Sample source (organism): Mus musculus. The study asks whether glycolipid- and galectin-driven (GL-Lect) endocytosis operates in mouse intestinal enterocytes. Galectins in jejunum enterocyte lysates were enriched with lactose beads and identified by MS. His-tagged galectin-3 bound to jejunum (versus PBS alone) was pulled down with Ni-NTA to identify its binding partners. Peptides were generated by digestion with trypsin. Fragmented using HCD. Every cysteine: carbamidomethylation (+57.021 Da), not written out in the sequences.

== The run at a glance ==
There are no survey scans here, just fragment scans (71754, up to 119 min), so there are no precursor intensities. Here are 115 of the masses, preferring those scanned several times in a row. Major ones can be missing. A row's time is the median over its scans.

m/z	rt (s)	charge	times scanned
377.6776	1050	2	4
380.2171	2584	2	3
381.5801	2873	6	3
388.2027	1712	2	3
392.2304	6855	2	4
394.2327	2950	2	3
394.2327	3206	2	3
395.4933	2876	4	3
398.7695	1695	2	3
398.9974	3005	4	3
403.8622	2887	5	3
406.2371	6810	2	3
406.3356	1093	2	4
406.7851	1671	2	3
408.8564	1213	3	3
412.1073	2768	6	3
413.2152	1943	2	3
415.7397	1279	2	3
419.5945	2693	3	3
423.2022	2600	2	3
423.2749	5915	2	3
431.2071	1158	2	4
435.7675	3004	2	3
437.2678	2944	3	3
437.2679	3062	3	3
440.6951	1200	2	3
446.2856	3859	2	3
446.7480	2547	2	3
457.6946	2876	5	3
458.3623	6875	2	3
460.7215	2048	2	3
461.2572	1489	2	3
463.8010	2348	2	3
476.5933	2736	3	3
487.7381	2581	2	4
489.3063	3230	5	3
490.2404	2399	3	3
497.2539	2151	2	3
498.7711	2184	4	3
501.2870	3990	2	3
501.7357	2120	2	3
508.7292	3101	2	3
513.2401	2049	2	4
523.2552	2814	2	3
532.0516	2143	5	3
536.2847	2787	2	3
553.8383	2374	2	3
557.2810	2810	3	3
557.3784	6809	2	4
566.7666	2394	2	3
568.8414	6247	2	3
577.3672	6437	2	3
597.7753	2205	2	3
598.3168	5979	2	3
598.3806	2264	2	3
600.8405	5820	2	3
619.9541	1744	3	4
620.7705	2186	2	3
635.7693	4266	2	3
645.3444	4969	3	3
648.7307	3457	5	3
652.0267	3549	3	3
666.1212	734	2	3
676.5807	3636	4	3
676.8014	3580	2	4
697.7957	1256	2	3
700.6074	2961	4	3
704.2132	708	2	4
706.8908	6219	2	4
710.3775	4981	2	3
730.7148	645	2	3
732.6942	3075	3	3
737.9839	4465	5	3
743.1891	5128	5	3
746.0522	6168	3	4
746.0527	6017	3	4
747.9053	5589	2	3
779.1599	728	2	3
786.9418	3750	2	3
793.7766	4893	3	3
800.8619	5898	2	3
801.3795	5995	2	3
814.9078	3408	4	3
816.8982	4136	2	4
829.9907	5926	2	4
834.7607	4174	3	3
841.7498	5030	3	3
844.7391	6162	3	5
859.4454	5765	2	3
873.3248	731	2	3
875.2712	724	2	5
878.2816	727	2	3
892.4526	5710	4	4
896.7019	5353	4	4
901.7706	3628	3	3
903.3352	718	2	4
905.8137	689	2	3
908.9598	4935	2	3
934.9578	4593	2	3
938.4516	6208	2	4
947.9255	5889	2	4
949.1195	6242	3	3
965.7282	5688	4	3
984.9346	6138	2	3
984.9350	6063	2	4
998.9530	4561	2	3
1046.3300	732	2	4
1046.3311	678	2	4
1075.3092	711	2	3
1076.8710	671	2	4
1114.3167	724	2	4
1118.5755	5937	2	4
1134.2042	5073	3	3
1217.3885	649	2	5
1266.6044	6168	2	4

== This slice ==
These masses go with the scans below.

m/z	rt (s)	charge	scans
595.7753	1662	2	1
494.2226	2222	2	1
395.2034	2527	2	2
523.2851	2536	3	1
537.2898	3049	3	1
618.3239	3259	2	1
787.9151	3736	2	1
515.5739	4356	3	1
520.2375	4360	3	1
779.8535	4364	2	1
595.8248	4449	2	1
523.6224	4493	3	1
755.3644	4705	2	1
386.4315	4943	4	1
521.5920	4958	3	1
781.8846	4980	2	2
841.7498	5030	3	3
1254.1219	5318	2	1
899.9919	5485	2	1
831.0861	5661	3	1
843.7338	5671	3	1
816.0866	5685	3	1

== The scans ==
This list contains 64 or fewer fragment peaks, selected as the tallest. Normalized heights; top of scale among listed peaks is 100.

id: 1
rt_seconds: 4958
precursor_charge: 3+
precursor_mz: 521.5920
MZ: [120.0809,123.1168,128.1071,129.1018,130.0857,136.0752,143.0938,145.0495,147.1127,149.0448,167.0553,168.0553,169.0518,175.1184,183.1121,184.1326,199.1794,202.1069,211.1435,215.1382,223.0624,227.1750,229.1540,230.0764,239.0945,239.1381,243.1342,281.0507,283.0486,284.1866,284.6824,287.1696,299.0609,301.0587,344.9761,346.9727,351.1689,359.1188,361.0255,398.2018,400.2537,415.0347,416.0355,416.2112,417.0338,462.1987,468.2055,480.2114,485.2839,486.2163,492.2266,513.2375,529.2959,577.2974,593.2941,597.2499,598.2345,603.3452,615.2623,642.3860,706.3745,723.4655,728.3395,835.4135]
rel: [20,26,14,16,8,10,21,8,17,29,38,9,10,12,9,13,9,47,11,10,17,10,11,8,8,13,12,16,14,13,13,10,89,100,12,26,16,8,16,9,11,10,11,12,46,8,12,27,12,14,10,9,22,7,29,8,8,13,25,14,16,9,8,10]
Suggested sequence: (ac)-TLNDELEIIEGM(ox)K
Certainty: 0.85
Also possible: nothing close
Interpreted peaks:
593.2941	y(5)
480.2114	y(4)
615.2623	b(5)
529.2959	y(5)-CH4SO
147.1127	y(1)
351.1689	y(3)
129.1018	y(1)-H2O
706.3745	y(6)
486.2163	b(4)
239.1381	b(2)-H2O
468.2055	b(4)-H2O
416.2112	y(4)-CH4SO
229.1540	a(2)
835.4135	y(7)
287.1696	y(3)-CH4SO
130.0857	y(1)-NH3
728.3395	b(6)
462.1987	y(4)-H2O
597.2499	b(5)-H2O
359.1188	int(NDE)
598.2345	b(5)-NH3

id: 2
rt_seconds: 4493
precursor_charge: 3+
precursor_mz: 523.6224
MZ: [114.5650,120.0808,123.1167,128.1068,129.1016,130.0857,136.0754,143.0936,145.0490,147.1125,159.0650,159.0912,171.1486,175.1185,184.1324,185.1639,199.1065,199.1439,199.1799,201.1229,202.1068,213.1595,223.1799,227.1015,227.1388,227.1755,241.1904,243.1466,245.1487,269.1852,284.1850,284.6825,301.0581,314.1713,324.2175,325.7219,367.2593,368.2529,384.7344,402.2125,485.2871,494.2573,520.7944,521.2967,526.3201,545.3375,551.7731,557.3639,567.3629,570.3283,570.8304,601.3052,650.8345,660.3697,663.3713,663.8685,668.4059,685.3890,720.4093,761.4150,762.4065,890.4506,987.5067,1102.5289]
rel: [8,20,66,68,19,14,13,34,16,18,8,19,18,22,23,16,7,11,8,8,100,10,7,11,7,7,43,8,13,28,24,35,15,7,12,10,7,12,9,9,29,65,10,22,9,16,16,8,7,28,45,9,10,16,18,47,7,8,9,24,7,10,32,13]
Suggested sequence: (ac)-LLVVDPETDERLK
Certainty: 0.75
Also possible: nothing close
Interpreted peaks:
128.1068	a(1)
494.2573	y(8)++
241.1904	a(2)
987.5067	y(8)
269.1852	b(2)
761.4150	y(6)
129.1016	y(1)-H2O
147.1125	y(1)
545.3375	y(4)
551.7731	y(9)++
660.3697	y(5)
130.0857	y(1)-NH3
1102.5289	y(9)
368.2529	b(3)
890.4506	y(7)
650.8345	y(11)++
601.3052	y(10)++
314.1713	int(VVD)

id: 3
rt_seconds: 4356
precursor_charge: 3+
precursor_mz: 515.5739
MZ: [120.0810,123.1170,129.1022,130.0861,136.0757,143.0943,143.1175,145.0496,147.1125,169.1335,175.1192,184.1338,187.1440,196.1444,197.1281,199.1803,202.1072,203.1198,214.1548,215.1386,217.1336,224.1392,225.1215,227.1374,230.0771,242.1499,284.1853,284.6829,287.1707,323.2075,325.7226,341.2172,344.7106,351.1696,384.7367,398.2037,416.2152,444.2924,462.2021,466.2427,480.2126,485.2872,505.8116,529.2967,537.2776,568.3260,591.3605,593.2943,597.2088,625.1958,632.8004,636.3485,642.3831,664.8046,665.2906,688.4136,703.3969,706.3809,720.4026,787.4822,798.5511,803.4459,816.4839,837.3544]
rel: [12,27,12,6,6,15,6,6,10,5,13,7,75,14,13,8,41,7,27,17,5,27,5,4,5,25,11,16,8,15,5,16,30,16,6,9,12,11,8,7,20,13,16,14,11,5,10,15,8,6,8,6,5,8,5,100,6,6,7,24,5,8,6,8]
Relative to scan 1, this peptide measures about 18.05 Da lighter. The peaks in common include that scan's y(1), y(3), y(4), y(5) and y(6). Moved by the same mass: that scan's b(5) to 597.2088.
Suggested sequence: TLNDELEIIEGM(ox)K and an aluminium ion in place of three protons (+23.958 Da), position not fixed by the fragments
Certainty: 0.90
Also possible: nothing close
Interpreted peaks:
187.1440	a(2)
480.2126	y(4)
215.1386	b(2)
351.1696	y(3)
593.2943	y(5)
529.2967	y(5)-CH4SO
197.1281	b(2)-H2O
129.1022	y(1)-H2O
416.2152	y(4)-CH4SO
147.1125	y(1)
462.2021	y(4)-H2O
287.1707	y(3)-CH4SO
597.2088	b(5)
466.2427	y(8)-NH3++
706.3809	y(6)
130.0861	y(1)-NH3
642.3831	y(6)-CH4SO

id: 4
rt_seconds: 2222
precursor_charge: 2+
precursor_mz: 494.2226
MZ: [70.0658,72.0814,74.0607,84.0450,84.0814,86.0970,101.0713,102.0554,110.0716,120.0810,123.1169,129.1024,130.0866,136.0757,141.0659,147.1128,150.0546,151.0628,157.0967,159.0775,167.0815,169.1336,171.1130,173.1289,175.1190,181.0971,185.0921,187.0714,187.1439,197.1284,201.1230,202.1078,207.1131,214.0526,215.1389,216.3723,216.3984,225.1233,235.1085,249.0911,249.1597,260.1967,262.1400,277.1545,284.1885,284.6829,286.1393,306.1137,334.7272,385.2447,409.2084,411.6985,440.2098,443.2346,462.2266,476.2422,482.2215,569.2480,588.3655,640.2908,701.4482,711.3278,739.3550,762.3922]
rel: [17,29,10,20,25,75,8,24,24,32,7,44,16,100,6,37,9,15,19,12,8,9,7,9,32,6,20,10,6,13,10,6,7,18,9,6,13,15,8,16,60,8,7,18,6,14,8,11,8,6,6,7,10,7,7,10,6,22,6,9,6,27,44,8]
Suggested sequence: TM(ox)GLSCFR
Certainty: 0.99
Also possible: nothing close
Interpreted peaks:
86.0970	imm L/I
739.3550	y(6)
175.1190	y(1)
120.0810	imm F
569.2480	y(4)
185.0921	b(2)-CH4SO
249.0911	b(2)
306.1137	b(3)
74.0607	a(1)
462.2266	precursor-CH4SO++
482.2215	y(3)

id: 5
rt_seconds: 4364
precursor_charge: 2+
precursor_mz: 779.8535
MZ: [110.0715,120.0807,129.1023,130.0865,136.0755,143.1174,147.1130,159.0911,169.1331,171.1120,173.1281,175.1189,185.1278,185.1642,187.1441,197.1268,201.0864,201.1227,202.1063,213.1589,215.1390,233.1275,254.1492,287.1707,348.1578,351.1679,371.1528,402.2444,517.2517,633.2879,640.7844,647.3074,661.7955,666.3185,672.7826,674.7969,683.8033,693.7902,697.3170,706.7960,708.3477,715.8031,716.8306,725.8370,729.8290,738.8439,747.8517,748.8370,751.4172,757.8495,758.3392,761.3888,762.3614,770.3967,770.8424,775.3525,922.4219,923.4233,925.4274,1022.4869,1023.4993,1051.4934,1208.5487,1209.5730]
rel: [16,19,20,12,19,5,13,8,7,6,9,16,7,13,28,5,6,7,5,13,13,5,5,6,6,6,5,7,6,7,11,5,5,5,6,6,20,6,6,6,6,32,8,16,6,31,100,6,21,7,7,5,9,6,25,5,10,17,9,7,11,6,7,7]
Suggested sequence: no peptide assigned

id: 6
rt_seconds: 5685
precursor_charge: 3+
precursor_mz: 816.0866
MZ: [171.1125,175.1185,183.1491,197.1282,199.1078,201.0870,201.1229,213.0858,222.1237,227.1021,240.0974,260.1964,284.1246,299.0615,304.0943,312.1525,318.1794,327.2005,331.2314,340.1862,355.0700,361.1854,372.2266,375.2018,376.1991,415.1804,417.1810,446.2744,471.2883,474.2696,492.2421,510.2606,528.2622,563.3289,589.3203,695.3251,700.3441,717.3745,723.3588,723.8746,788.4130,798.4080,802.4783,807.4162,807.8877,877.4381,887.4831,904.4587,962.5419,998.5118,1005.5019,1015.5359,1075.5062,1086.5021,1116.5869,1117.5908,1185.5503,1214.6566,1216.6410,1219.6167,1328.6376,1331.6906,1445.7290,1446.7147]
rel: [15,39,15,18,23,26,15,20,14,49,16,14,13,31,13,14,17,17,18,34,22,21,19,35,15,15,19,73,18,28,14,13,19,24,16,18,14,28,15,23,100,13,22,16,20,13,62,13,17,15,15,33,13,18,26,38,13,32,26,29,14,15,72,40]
Suggested sequence: GLFGVPELSTPEGFQVAQEEALK
Certainty: 0.99
Also possible: nothing close
Interpreted peaks:
788.4130	y(7)
446.2744	a(5)
1445.7290	y(13)
887.4831	y(8)
375.2018	b(4)
340.1862	int(PEL)
1015.5359	y(9)
1219.6167	y(11)
717.3745	y(6)
474.2696	b(5)
528.2622	int(PELST)
331.2314	y(3)
318.1794	b(3)
589.3203	y(5)
723.3588	y(13)++
171.1125	b(2)
998.5118	y(9)-NH3
415.1804	int(STPE)
260.1964	y(2)
700.3441	y(6)-NH3
284.1246	int(PEG)

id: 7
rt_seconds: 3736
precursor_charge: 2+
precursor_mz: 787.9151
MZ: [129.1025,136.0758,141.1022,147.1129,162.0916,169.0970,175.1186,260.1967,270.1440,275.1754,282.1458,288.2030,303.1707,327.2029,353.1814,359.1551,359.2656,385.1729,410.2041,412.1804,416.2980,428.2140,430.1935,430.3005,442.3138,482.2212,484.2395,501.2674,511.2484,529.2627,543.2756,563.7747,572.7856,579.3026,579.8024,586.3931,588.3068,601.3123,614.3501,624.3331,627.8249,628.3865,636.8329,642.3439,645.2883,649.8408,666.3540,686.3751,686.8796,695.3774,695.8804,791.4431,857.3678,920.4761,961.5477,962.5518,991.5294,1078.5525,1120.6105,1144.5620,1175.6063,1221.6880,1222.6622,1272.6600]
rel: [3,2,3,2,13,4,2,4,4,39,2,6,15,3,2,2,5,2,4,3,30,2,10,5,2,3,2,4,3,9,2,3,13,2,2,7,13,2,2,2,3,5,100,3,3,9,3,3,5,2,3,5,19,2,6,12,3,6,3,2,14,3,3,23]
Suggested sequence: unassigned

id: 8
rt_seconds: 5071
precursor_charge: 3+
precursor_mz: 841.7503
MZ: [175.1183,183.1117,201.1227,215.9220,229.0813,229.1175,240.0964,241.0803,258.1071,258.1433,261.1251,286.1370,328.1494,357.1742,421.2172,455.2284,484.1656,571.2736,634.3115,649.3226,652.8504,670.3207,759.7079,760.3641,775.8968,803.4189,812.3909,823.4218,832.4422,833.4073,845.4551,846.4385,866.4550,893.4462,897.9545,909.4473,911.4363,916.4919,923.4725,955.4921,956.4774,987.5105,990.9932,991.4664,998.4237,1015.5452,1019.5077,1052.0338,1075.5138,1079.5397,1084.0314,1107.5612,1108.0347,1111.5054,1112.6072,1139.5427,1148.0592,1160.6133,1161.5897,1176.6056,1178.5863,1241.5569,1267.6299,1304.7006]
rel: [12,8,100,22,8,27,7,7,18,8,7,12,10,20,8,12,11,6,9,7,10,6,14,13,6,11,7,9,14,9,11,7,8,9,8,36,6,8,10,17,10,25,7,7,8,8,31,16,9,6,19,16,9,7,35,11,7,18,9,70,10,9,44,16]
Suggested sequence: DIQEGADMLM(ox)VKPGLPYLDM(ox)VR
Certainty: 0.95
Also possible: nothing close
Interpreted peaks:
201.1227	a(2)
1176.6056	y(10)
909.4473	y(7)
1112.6072	y(10)-CH4SO
1019.5077	y(18)++
229.1175	b(2)
987.5105	y(18)-CH4SO++
357.1742	b(3)
1084.0314	y(19)++
258.1071	int(QE)
955.4921	y(16)++
1304.7006	y(11)
1052.0338	y(19)-CH4SO++
832.4422	y(14)++
455.2284	y(7)++
175.1183	y(1)
1139.5427	y(20)-NH3++
652.8504	y(11)++
923.4725	y(16)-CH4SO++
1075.5138	y(19)-NH3++
897.9545	y(15)++
421.2172	y(3)
1015.5452	y(9)-CH4SO
812.3909	y(6)
649.3226	y(5)
1148.0592	y(20)++
990.9932	y(17)++
240.0964	int(QE-H2O)
261.1251	int(LM(ox))
775.8968	y(13)++
1079.5397	y(9)

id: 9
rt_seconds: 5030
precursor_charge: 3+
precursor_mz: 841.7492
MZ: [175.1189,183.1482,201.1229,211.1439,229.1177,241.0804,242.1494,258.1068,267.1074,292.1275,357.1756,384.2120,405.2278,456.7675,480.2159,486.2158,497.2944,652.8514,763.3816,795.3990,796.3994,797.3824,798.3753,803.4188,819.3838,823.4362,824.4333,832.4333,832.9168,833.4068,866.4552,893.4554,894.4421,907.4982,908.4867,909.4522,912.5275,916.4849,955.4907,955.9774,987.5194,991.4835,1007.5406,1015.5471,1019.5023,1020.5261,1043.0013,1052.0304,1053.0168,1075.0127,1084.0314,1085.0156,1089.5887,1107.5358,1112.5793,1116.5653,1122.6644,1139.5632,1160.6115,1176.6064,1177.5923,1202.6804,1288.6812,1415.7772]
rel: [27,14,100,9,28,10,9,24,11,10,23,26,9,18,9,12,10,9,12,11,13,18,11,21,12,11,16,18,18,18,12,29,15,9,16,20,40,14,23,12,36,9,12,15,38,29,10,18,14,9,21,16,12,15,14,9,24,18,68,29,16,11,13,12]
Same precursor as scan 8. A modification may sit on another residue here, which would move the fragments between the two sites. Recurring here: that scan's b(2), b(3), y(1), y(16)++, y(18)++ and y(19)++.
Suggested sequence: DIQEGADM(ox)LM(ox)VKPGLPYLDMVR
Certainty: 0.85
Also possible: nothing close
Interpreted peaks:
201.1229	a(2)
1160.6115	y(10)
1019.5023	y(18)++
893.4554	y(7)
229.1177	b(2)
175.1189	y(1)
258.1068	int(EGA)
357.1756	b(3)
955.4907	y(16)++
1084.0314	y(19)++
1052.0304	y(19)-CH4SO++
796.3994	y(6)
486.2158	b(4)
405.2278	y(3)

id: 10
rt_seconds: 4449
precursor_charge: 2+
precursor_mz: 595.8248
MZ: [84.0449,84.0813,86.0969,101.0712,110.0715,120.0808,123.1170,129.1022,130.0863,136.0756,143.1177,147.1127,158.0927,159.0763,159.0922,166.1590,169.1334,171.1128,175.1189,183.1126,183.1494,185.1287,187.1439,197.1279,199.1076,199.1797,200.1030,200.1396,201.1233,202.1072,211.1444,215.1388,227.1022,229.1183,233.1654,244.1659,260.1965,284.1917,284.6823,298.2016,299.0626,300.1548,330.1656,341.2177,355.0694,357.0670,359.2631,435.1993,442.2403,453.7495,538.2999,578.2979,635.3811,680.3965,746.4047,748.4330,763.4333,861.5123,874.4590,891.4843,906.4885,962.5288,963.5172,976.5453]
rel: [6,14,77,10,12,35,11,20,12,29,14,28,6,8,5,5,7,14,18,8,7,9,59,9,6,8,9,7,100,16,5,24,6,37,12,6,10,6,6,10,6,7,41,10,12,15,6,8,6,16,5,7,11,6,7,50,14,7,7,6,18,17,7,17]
Suggested sequence: DLAQQFEVLK
Certainty: 0.99
Also possible: nothing close
Interpreted peaks:
201.1233	a(2)
86.0969	imm L/I
229.1183	b(2)
120.0808	imm F
147.1127	y(1)
129.1022	y(1)-H2O
962.5288	y(8)
84.0813	imm K-NH3
763.4333	y(6)
130.0863	y(1)-NH3
635.3811	y(5)
260.1965	y(2)
101.0712	imm Q
746.4047	y(6)-NH3
300.1548	b(3)
874.4590	y(7)-NH3
84.0449	imm E-H2O
891.4843	y(7)
359.2631	y(3)
Another precursor seems to contribute: TLDLPIYVTR (2+), giving y(1) 175.1189, b(2) 215.1388, b(3) 330.1656, y(4) 538.2999, y(6) 748.4330, y(7) 861.5123, y(8) 976.5453

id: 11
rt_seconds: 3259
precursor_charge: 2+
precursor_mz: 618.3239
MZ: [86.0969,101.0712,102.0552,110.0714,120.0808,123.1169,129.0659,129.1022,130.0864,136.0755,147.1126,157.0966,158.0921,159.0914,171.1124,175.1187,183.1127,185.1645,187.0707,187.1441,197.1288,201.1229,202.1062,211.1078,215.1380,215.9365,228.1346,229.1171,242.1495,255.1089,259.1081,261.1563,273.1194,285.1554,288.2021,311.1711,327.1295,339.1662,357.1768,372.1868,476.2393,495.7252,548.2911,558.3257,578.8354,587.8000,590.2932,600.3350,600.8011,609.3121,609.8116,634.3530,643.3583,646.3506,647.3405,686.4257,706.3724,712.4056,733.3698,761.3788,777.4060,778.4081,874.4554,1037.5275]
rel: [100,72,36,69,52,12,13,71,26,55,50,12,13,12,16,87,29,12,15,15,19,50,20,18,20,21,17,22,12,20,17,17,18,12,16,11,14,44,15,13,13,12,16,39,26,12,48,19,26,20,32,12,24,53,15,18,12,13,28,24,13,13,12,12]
Suggested sequence: (ac)-RYLDGLTAER
Certainty: 0.90
Also possible: nothing close
Interpreted peaks:
86.0969	imm L/I
175.1187	y(1)
136.0755	imm Y
646.3506	y(6)
590.2932	b(4)
102.0552	imm E
609.8116	precursor-NH3++
761.3788	y(7)
609.3121	precursor-H2O++
372.1868	b(6)-NH3++
158.0921	y(1)-NH3
1037.5275	y(9)
874.4554	y(8)

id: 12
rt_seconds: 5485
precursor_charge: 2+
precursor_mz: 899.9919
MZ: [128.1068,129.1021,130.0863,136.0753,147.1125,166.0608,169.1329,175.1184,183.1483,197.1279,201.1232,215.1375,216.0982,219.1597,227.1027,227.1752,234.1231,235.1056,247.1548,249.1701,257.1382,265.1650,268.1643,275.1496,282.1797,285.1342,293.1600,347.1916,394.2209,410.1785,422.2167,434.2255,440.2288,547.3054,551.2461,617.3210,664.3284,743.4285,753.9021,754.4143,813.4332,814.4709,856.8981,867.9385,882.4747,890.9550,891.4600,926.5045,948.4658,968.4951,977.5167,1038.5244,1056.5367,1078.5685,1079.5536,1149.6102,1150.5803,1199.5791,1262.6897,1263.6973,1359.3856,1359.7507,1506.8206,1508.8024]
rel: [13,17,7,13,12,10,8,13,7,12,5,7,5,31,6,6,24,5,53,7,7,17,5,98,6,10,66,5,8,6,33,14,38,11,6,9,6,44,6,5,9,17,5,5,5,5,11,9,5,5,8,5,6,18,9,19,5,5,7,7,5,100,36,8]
Suggested sequence: (ac)-IHFPLATYAPVISAEK
Certainty: 0.60
Also possible: nothing close
Interpreted peaks:
1359.7507	y(13)
275.1496	b(2)-H2O
293.1600	b(2)
743.4285	y(7)
440.2288	b(3)
1506.8206	y(14)
422.2167	b(3)-H2O
1149.6102	y(11)
1078.5685	y(10)
814.4709	y(8)
265.1650	a(2)
129.1021	y(1)-H2O
434.2255	y(4)
136.0753	imm Y
128.1068	a(1)
197.1279	int(PV)
147.1125	y(1)
891.4600	precursor-NH3++
547.3054	y(5)
285.1342	int(HF)
813.4332	y(15)-H2O++
977.5167	y(9)
169.1329	int(PV-CO)
130.0863	y(1)-NH3
257.1382	int(HF-CO)
1263.6973	y(12) 13C
1262.6897	y(12)
1056.5367	b(9)
753.9021	y(14)++
282.1797	int(PLA)
347.1916	y(3)
201.1232	int(IS)
1038.5244	b(9)-H2O
268.1643	int(APV)
235.1056	int(YA)

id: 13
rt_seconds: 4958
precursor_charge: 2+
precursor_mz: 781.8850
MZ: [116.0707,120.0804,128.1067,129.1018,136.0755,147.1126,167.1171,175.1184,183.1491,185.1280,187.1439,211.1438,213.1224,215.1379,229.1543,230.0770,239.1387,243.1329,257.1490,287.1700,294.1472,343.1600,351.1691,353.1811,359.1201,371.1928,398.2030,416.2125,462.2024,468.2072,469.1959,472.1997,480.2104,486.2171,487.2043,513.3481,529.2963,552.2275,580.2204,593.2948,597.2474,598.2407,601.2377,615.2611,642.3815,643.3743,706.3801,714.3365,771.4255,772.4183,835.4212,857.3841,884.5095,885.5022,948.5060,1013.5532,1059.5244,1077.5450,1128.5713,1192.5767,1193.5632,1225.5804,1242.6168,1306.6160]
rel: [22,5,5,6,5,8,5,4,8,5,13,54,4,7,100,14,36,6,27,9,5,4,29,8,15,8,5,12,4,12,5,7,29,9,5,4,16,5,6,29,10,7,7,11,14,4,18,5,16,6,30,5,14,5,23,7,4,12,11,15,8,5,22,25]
Same neutral mass as scan 1, at another charge and at about the same time. Recurring here: scan 1's b(4), b(5), y(1), y(3), y(4), y(5), y(6) and y(7).
Suggested sequence: (ac)-TLNDELEIIEGM(ox)K
Certainty: 0.60
Also possible: nothing close
Interpreted peaks:
229.1543	a(2)
239.1387	b(2)-H2O
835.4212	y(7)
480.2104	y(4)
593.2948	y(5)
351.1691	y(3)
257.1490	b(2)
1306.6160	y(11)
948.5060	y(8)
1242.6168	y(11)-CH4SO
116.0707	a(1)
706.3801	y(6)
771.4255	y(7)-CH4SO
529.2963	y(5)-CH4SO
359.1201	int(NDE)
1192.5767	y(10)
642.3815	y(6)-CH4SO
884.5095	y(8)-CH4SO
230.0770	int(ND)
468.2072	b(4)-H2O
416.2125	y(4)-CH4SO
1077.5450	y(9)
1128.5713	y(10)-CH4SO
615.2611	b(5)
597.2474	b(5)-H2O
486.2171	b(4)
287.1700	y(3)-CH4SO
147.1126	y(1)
353.1811	b(3)-H2O
371.1928	b(3)
472.1997	int(LNDE)
1013.5532	y(9)-CH4SO
215.1379	int(EL-CO)
129.1018	y(1)-H2O
243.1329	int(EL)
294.1472	y(2)
469.1959	b(4)-NH3
487.2043	int(DELE)
857.3841	b(7)
462.2024	y(4)-H2O
343.1600	int(LND)

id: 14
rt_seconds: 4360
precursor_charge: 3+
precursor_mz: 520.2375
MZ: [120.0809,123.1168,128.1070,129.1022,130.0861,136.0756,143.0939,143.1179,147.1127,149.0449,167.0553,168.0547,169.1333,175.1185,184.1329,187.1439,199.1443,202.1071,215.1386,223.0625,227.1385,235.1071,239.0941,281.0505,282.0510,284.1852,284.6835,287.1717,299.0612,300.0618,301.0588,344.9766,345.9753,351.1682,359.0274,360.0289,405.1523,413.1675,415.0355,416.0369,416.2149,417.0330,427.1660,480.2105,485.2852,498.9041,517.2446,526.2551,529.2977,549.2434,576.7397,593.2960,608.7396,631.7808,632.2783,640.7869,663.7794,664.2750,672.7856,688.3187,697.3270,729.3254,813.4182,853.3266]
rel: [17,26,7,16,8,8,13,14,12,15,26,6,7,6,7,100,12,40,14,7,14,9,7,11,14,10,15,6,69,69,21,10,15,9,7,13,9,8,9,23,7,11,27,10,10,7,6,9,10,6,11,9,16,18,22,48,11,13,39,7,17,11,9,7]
Compared with scan 1, the neutral mass is about 4.06 Da lighter. The peaks in common include scan 1's y(1), y(3), y(4) and y(5).
Suggested sequence: TLNDELEIIEGM(ox)K, carrying a calcium ion in place of two protons (+37.947 Da) at an undetermined site
Certainty: 0.90
Also possible: nothing close
Interpreted peaks:
187.1439	a(2)
640.7869	y(11)-CH4SO++
672.7856	y(11)++
697.3270	y(12)-CH4SO++
129.1022	y(1)-H2O
215.1386	b(2)
664.2750	y(11)-NH3++
147.1127	y(1)
663.7794	y(11)-H2O++
729.3254	y(12)++
529.2977	y(5)-CH4SO
480.2105	y(4)
593.2960	y(5)
351.1682	y(3)
130.0861	y(1)-NH3
416.2149	y(4)-CH4SO
498.9041	precursor-CH4SO+++
853.3266	b(7)
287.1717	y(3)-CH4SO
549.2434	y(9)-H2O++

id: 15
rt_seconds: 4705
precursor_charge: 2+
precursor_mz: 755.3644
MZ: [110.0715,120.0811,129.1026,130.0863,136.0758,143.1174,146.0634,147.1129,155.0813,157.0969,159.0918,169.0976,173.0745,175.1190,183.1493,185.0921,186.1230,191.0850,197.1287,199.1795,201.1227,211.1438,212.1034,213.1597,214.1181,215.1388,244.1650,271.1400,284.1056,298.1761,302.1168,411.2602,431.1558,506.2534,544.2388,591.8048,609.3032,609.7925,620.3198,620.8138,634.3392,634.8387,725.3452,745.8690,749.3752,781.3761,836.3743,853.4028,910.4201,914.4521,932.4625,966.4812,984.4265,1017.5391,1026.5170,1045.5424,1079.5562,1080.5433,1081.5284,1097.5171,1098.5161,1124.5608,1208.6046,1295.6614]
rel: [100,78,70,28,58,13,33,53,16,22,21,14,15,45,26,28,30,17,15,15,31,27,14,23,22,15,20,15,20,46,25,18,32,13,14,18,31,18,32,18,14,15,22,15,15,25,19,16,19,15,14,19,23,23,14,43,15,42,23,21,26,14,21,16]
Suggested sequence: (+26)-M(ox)QELLQTQDFSK
Certainty: 0.85
Also possible: nothing close
Interpreted peaks:
120.0811	imm F
129.1026	y(1)-H2O
147.1129	y(1)
146.0634	a(1)
431.1558	b(3)
130.0863	y(1)-NH3
302.1168	b(2)
725.3452	y(6)
1208.6046	y(10)
284.1056	b(2)-H2O
836.3743	y(7)-NH3
966.4812	y(8)
853.4028	y(7)
1079.5562	y(9)
544.2388	b(4)

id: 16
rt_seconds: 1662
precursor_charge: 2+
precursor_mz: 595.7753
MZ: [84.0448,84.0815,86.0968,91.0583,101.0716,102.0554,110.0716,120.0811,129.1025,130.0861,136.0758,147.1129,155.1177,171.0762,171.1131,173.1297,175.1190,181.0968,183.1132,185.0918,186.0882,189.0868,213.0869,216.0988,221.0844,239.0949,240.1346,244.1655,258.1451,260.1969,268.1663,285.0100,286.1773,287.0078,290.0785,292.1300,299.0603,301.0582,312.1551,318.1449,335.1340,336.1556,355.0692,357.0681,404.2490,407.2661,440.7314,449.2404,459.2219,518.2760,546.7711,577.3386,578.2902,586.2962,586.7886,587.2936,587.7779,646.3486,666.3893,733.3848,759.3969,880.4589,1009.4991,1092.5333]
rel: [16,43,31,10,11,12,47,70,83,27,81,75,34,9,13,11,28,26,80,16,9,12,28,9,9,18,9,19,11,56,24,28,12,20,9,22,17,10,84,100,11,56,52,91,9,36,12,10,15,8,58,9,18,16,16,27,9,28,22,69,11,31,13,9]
Suggested sequence: unidentified

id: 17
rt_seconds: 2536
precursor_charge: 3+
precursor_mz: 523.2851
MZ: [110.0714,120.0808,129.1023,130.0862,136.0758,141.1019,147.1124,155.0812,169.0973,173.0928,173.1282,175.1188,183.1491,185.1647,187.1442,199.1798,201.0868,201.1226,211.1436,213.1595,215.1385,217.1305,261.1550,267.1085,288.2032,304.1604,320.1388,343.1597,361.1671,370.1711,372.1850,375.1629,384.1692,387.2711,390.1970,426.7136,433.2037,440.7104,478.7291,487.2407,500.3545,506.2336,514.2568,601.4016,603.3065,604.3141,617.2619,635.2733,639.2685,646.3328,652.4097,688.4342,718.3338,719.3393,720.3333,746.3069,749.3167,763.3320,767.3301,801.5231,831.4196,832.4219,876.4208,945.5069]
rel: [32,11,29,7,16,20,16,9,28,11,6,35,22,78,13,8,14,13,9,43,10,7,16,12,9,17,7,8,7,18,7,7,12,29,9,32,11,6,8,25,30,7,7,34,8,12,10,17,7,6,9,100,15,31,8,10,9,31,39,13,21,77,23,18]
Suggested sequence: HEKEDGAISTIVLR
Certainty: 0.99
Also possible: nothing close
Interpreted peaks:
688.4342	y(6)
767.3301	b(7)
175.1188	y(1)
601.4016	y(5)
110.0714	imm H
500.3545	y(4)
387.2711	y(3)
801.5231	y(7)
384.1692	b(7)++
267.1085	b(2)
288.2032	y(2)
749.3167	b(7)-H2O
639.2685	b(5)
375.1629	b(7)-H2O++
506.2336	b(4)-H2O
320.1388	b(5)++
440.7104	b(8)++

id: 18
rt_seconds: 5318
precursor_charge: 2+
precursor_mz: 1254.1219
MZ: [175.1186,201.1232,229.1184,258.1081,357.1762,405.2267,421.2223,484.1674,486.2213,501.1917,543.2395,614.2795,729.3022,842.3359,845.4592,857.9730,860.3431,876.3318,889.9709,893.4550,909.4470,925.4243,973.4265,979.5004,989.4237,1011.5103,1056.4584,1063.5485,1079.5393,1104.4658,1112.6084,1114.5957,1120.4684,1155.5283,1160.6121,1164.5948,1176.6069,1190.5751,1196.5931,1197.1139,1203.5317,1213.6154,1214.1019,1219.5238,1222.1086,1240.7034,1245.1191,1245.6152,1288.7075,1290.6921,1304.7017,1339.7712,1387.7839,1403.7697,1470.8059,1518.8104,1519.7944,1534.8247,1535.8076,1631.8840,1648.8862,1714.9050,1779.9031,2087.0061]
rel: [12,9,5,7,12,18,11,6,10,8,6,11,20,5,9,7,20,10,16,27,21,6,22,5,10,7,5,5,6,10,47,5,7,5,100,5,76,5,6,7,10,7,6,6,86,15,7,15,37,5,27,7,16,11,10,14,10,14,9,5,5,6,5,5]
Compared with scan 9, the neutral mass is about 16.00 Da lighter. The peaks in common include scan 9's b(2), b(3), b(4) and y(1). Shifted by that mass, divided by the ion's charge: scan 9's y(18)++ to 1011.5103.
Suggested sequence: DIQEGADMLMVKPGLPYLDM(ox)VR
Certainty: 0.55
Also possible: DIQEGADMLM(ox)VKPGLPYLDMVR (confidence 0.25); DIQEGADM(ox)LMVKPGLPYLDMVR (confidence 0.20)
The site of the modification is ambiguous.
Interpreted peaks under the best match:
1176.6069	y(10)
1112.6084	y(10)-CH4SO
1304.7017	y(11)
973.4265	b(9)
909.4470	y(7)
729.3022	b(7)
860.3431	b(8)
889.9709	y(15)++
1245.6152	precursor-NH3++
1240.7034	y(11)-CH4SO
175.1186	y(1)
357.1762	b(3)
614.2795	b(6)
421.2223	y(3)
1403.7697	y(12)
1203.5317	b(11)
1470.8059	y(13)-CH4SO
486.2213	b(4)
1104.4658	b(10)
201.1232	a(2)
857.9730	y(15)-CH4SO++
1011.5103	y(18)++
258.1081	int(QE)
1245.1191	precursor-H2O++
1339.7712	y(12)-CH4SO
543.2395	b(5)
842.3359	b(8)-H2O
229.1184	b(2)
2087.0061	b(19)

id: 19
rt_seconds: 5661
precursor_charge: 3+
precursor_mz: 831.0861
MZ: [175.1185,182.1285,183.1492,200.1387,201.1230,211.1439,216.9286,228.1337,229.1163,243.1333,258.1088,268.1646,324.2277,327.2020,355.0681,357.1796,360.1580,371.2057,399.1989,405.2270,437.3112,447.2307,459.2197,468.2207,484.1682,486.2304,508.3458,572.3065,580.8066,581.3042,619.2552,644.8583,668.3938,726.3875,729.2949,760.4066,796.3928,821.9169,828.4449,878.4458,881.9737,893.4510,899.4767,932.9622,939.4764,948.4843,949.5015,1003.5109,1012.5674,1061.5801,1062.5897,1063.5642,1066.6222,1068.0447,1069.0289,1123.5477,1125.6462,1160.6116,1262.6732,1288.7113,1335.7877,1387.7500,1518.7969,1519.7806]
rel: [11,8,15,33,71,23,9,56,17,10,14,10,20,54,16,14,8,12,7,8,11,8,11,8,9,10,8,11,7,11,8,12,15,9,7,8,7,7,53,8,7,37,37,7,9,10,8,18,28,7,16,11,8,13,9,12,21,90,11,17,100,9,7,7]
Against scan 9, this peptide measures about 31.99 Da lighter. The peaks in common include scan 9's b(2), b(3), y(1), y(3), y(6), y(7) and y(10). Moved by the same mass, divided by the ion's charge: scan 9's y(16)++ to 939.4764, y(18)++ to 1003.5109, y(19)++ to 1068.0447.
Suggested sequence: DIQEGADMLMVKPGLPYLDMVR
Certainty: 0.99
Also possible: nothing close
Interpreted peaks:
1160.6116	y(10)
201.1230	a(2)
893.4510	y(7)
1003.5109	y(18)++
229.1163	b(2)
1288.7113	y(11)
258.1088	int(EGA)
357.1796	b(3)
1068.0447	y(19)++
1123.5477	y(20)-NH3++
644.8583	y(11)++
572.3065	y(10)-NH3++
1063.5642	y(9)
175.1185	y(1)
268.1646	int(PGL)
1387.7500	y(12)
939.4764	y(16)++
360.1580	int(DML)
405.2270	y(3)
447.2307	y(7)++
729.2949	b(7)
796.3928	y(6)
1518.7969	y(13)
580.8066	y(10)++
881.9737	y(15)++

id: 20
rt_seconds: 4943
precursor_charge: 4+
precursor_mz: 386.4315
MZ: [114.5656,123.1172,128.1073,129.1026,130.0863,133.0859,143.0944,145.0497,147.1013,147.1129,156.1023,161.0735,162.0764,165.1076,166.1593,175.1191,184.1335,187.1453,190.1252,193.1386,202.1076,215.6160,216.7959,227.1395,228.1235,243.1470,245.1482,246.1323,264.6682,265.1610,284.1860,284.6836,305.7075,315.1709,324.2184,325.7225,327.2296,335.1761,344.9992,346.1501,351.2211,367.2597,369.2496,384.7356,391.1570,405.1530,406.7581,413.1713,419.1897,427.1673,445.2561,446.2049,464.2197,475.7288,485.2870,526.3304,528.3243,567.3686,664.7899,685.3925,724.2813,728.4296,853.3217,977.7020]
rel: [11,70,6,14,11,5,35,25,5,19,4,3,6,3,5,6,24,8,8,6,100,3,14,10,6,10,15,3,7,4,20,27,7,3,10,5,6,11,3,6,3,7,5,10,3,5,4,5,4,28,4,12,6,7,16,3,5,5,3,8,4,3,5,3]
Suggested sequence: TLNDELEIIEGMK with a calcium ion in place of two protons (+37.947 Da); the site is not settled
Certainty: 0.40
Also possible: nothing close
Interpreted peaks:
147.1129	y(1)
129.1026	y(1)-H2O
446.2049	y(4)-H2O
130.0863	y(1)-NH3
335.1761	y(3)
187.1453	a(2)
464.2197	y(4)
853.3217	b(7)
724.2813	b(6)
664.7899	y(11)++

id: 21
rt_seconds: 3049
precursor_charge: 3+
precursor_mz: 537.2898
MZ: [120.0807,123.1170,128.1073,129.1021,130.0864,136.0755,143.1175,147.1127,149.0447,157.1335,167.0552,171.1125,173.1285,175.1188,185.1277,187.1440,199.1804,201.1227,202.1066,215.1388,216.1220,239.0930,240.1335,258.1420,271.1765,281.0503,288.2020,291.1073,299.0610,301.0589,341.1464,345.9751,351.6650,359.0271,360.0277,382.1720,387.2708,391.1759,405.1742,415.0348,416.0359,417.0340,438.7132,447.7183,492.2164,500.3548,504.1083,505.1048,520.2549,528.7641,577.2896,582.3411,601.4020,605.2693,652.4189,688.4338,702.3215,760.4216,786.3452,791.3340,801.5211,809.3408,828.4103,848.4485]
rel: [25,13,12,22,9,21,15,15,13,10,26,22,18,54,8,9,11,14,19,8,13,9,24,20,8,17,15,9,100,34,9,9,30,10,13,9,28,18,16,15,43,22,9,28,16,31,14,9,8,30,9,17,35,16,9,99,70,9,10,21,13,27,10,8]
Relative to scan 17, the neutral mass is about 42.01 Da heavier. The peaks in common include that scan's y(1), y(2), y(3), y(4), y(5), y(6) and y(7). Shifted by that mass, divided by the ion's charge: scan 17's b(5)++ to 341.1464, b(7) to 809.3408, b(7)++ to 405.1742.
Suggested sequence: (ac)-HEKEDGAISTIVLR
Certainty: 0.85
Also possible: nothing close
Interpreted peaks:
688.4338	y(6)
175.1188	y(1)
601.4020	y(5)
500.3548	y(4)
387.2708	y(3)
809.3408	b(7)
791.3340	b(7)-H2O
405.1742	b(7)++
288.2020	y(2)
801.5211	y(7)
291.1073	b(2)-H2O
341.1464	b(5)++
271.1765	y(2)-NH3

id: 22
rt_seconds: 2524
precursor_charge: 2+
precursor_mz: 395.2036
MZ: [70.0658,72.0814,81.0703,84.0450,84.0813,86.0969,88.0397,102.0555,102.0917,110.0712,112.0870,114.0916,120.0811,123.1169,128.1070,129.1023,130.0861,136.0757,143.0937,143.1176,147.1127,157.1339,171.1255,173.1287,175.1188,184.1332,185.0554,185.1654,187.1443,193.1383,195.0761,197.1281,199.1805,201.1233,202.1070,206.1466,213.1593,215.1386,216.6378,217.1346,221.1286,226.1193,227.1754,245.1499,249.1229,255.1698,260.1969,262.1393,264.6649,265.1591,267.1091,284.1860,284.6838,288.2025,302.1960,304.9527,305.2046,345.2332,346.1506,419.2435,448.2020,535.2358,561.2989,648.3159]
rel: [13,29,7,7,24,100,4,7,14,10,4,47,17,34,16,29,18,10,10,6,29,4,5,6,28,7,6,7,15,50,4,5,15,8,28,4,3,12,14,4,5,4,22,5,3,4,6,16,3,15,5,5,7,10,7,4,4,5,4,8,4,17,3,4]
Suggested sequence: (ac)-VLSGEDK
Certainty: 0.99
Also possible: nothing close
Interpreted peaks:
86.0969	imm L/I
114.0916	a(1)
129.1023	y(1)-H2O
147.1127	y(1)
72.0814	imm V
84.0813	imm K-NH3
227.1754	a(2)
130.0861	y(1)-NH3
535.2358	y(5)
262.1393	y(2)
102.0555	imm E
84.0450	imm E-H2O
448.2020	y(4)
255.1698	b(2)
88.0397	imm D
648.3159	y(6)

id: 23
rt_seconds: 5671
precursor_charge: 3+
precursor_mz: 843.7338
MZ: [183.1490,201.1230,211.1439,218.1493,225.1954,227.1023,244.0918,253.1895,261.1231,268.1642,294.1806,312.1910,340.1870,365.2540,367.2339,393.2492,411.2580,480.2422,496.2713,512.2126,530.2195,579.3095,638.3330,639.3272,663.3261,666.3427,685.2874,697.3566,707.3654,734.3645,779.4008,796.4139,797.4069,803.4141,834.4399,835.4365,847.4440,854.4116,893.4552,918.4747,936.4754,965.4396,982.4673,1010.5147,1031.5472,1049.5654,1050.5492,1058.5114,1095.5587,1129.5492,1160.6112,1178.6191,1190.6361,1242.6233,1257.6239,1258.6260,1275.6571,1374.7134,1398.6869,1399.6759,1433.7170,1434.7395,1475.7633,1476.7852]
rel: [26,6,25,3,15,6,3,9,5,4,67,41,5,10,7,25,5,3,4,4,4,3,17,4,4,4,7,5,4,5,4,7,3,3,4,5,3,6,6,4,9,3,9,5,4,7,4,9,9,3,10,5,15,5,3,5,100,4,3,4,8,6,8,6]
Suggested sequence: unknown

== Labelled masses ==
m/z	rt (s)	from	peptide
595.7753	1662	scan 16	not assigned
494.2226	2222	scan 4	TM(ox)GLSCFR
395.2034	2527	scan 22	(ac)-VLSGEDK
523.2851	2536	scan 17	HEKEDGAISTIVLR
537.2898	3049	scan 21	(ac)-HEKEDGAISTIVLR
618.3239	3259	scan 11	(ac)-RYLDGLTAER
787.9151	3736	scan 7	not assigned
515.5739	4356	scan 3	TLNDELEIIEGM(ox)K with an aluminium ion in place of three protons (+23.958 Da); the site is not settled
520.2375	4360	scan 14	TLNDELEIIEGM(ox)K, carrying a calcium ion in place of two protons (+37.947 Da) at an undetermined site
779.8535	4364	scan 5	not assigned
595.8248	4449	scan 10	DLAQQFEVLK
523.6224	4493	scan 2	(ac)-LLVVDPETDERLK (uncertain)
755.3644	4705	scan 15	(+26)-M(ox)QELLQTQDFSK
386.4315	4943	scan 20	TLNDELEIIEGMK + a calcium ion in place of two protons (+37.947 Da) (site open) (only a guess)
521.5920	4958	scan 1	(ac)-TLNDELEIIEGM(ox)K
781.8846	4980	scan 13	(ac)-TLNDELEIIEGM(ox)K (uncertain)
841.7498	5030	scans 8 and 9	DIQEGADMLM(ox)VKPGLPYLDM(ox)VR
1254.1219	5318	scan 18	DIQEGADMLMVKPGLPYLDM(ox)VR (site uncertain)
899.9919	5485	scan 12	(ac)-IHFPLATYAPVISAEK (uncertain)
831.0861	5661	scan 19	DIQEGADMLMVKPGLPYLDMVR
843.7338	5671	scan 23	not assigned
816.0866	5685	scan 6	GLFGVPELSTPEGFQVAQEEALK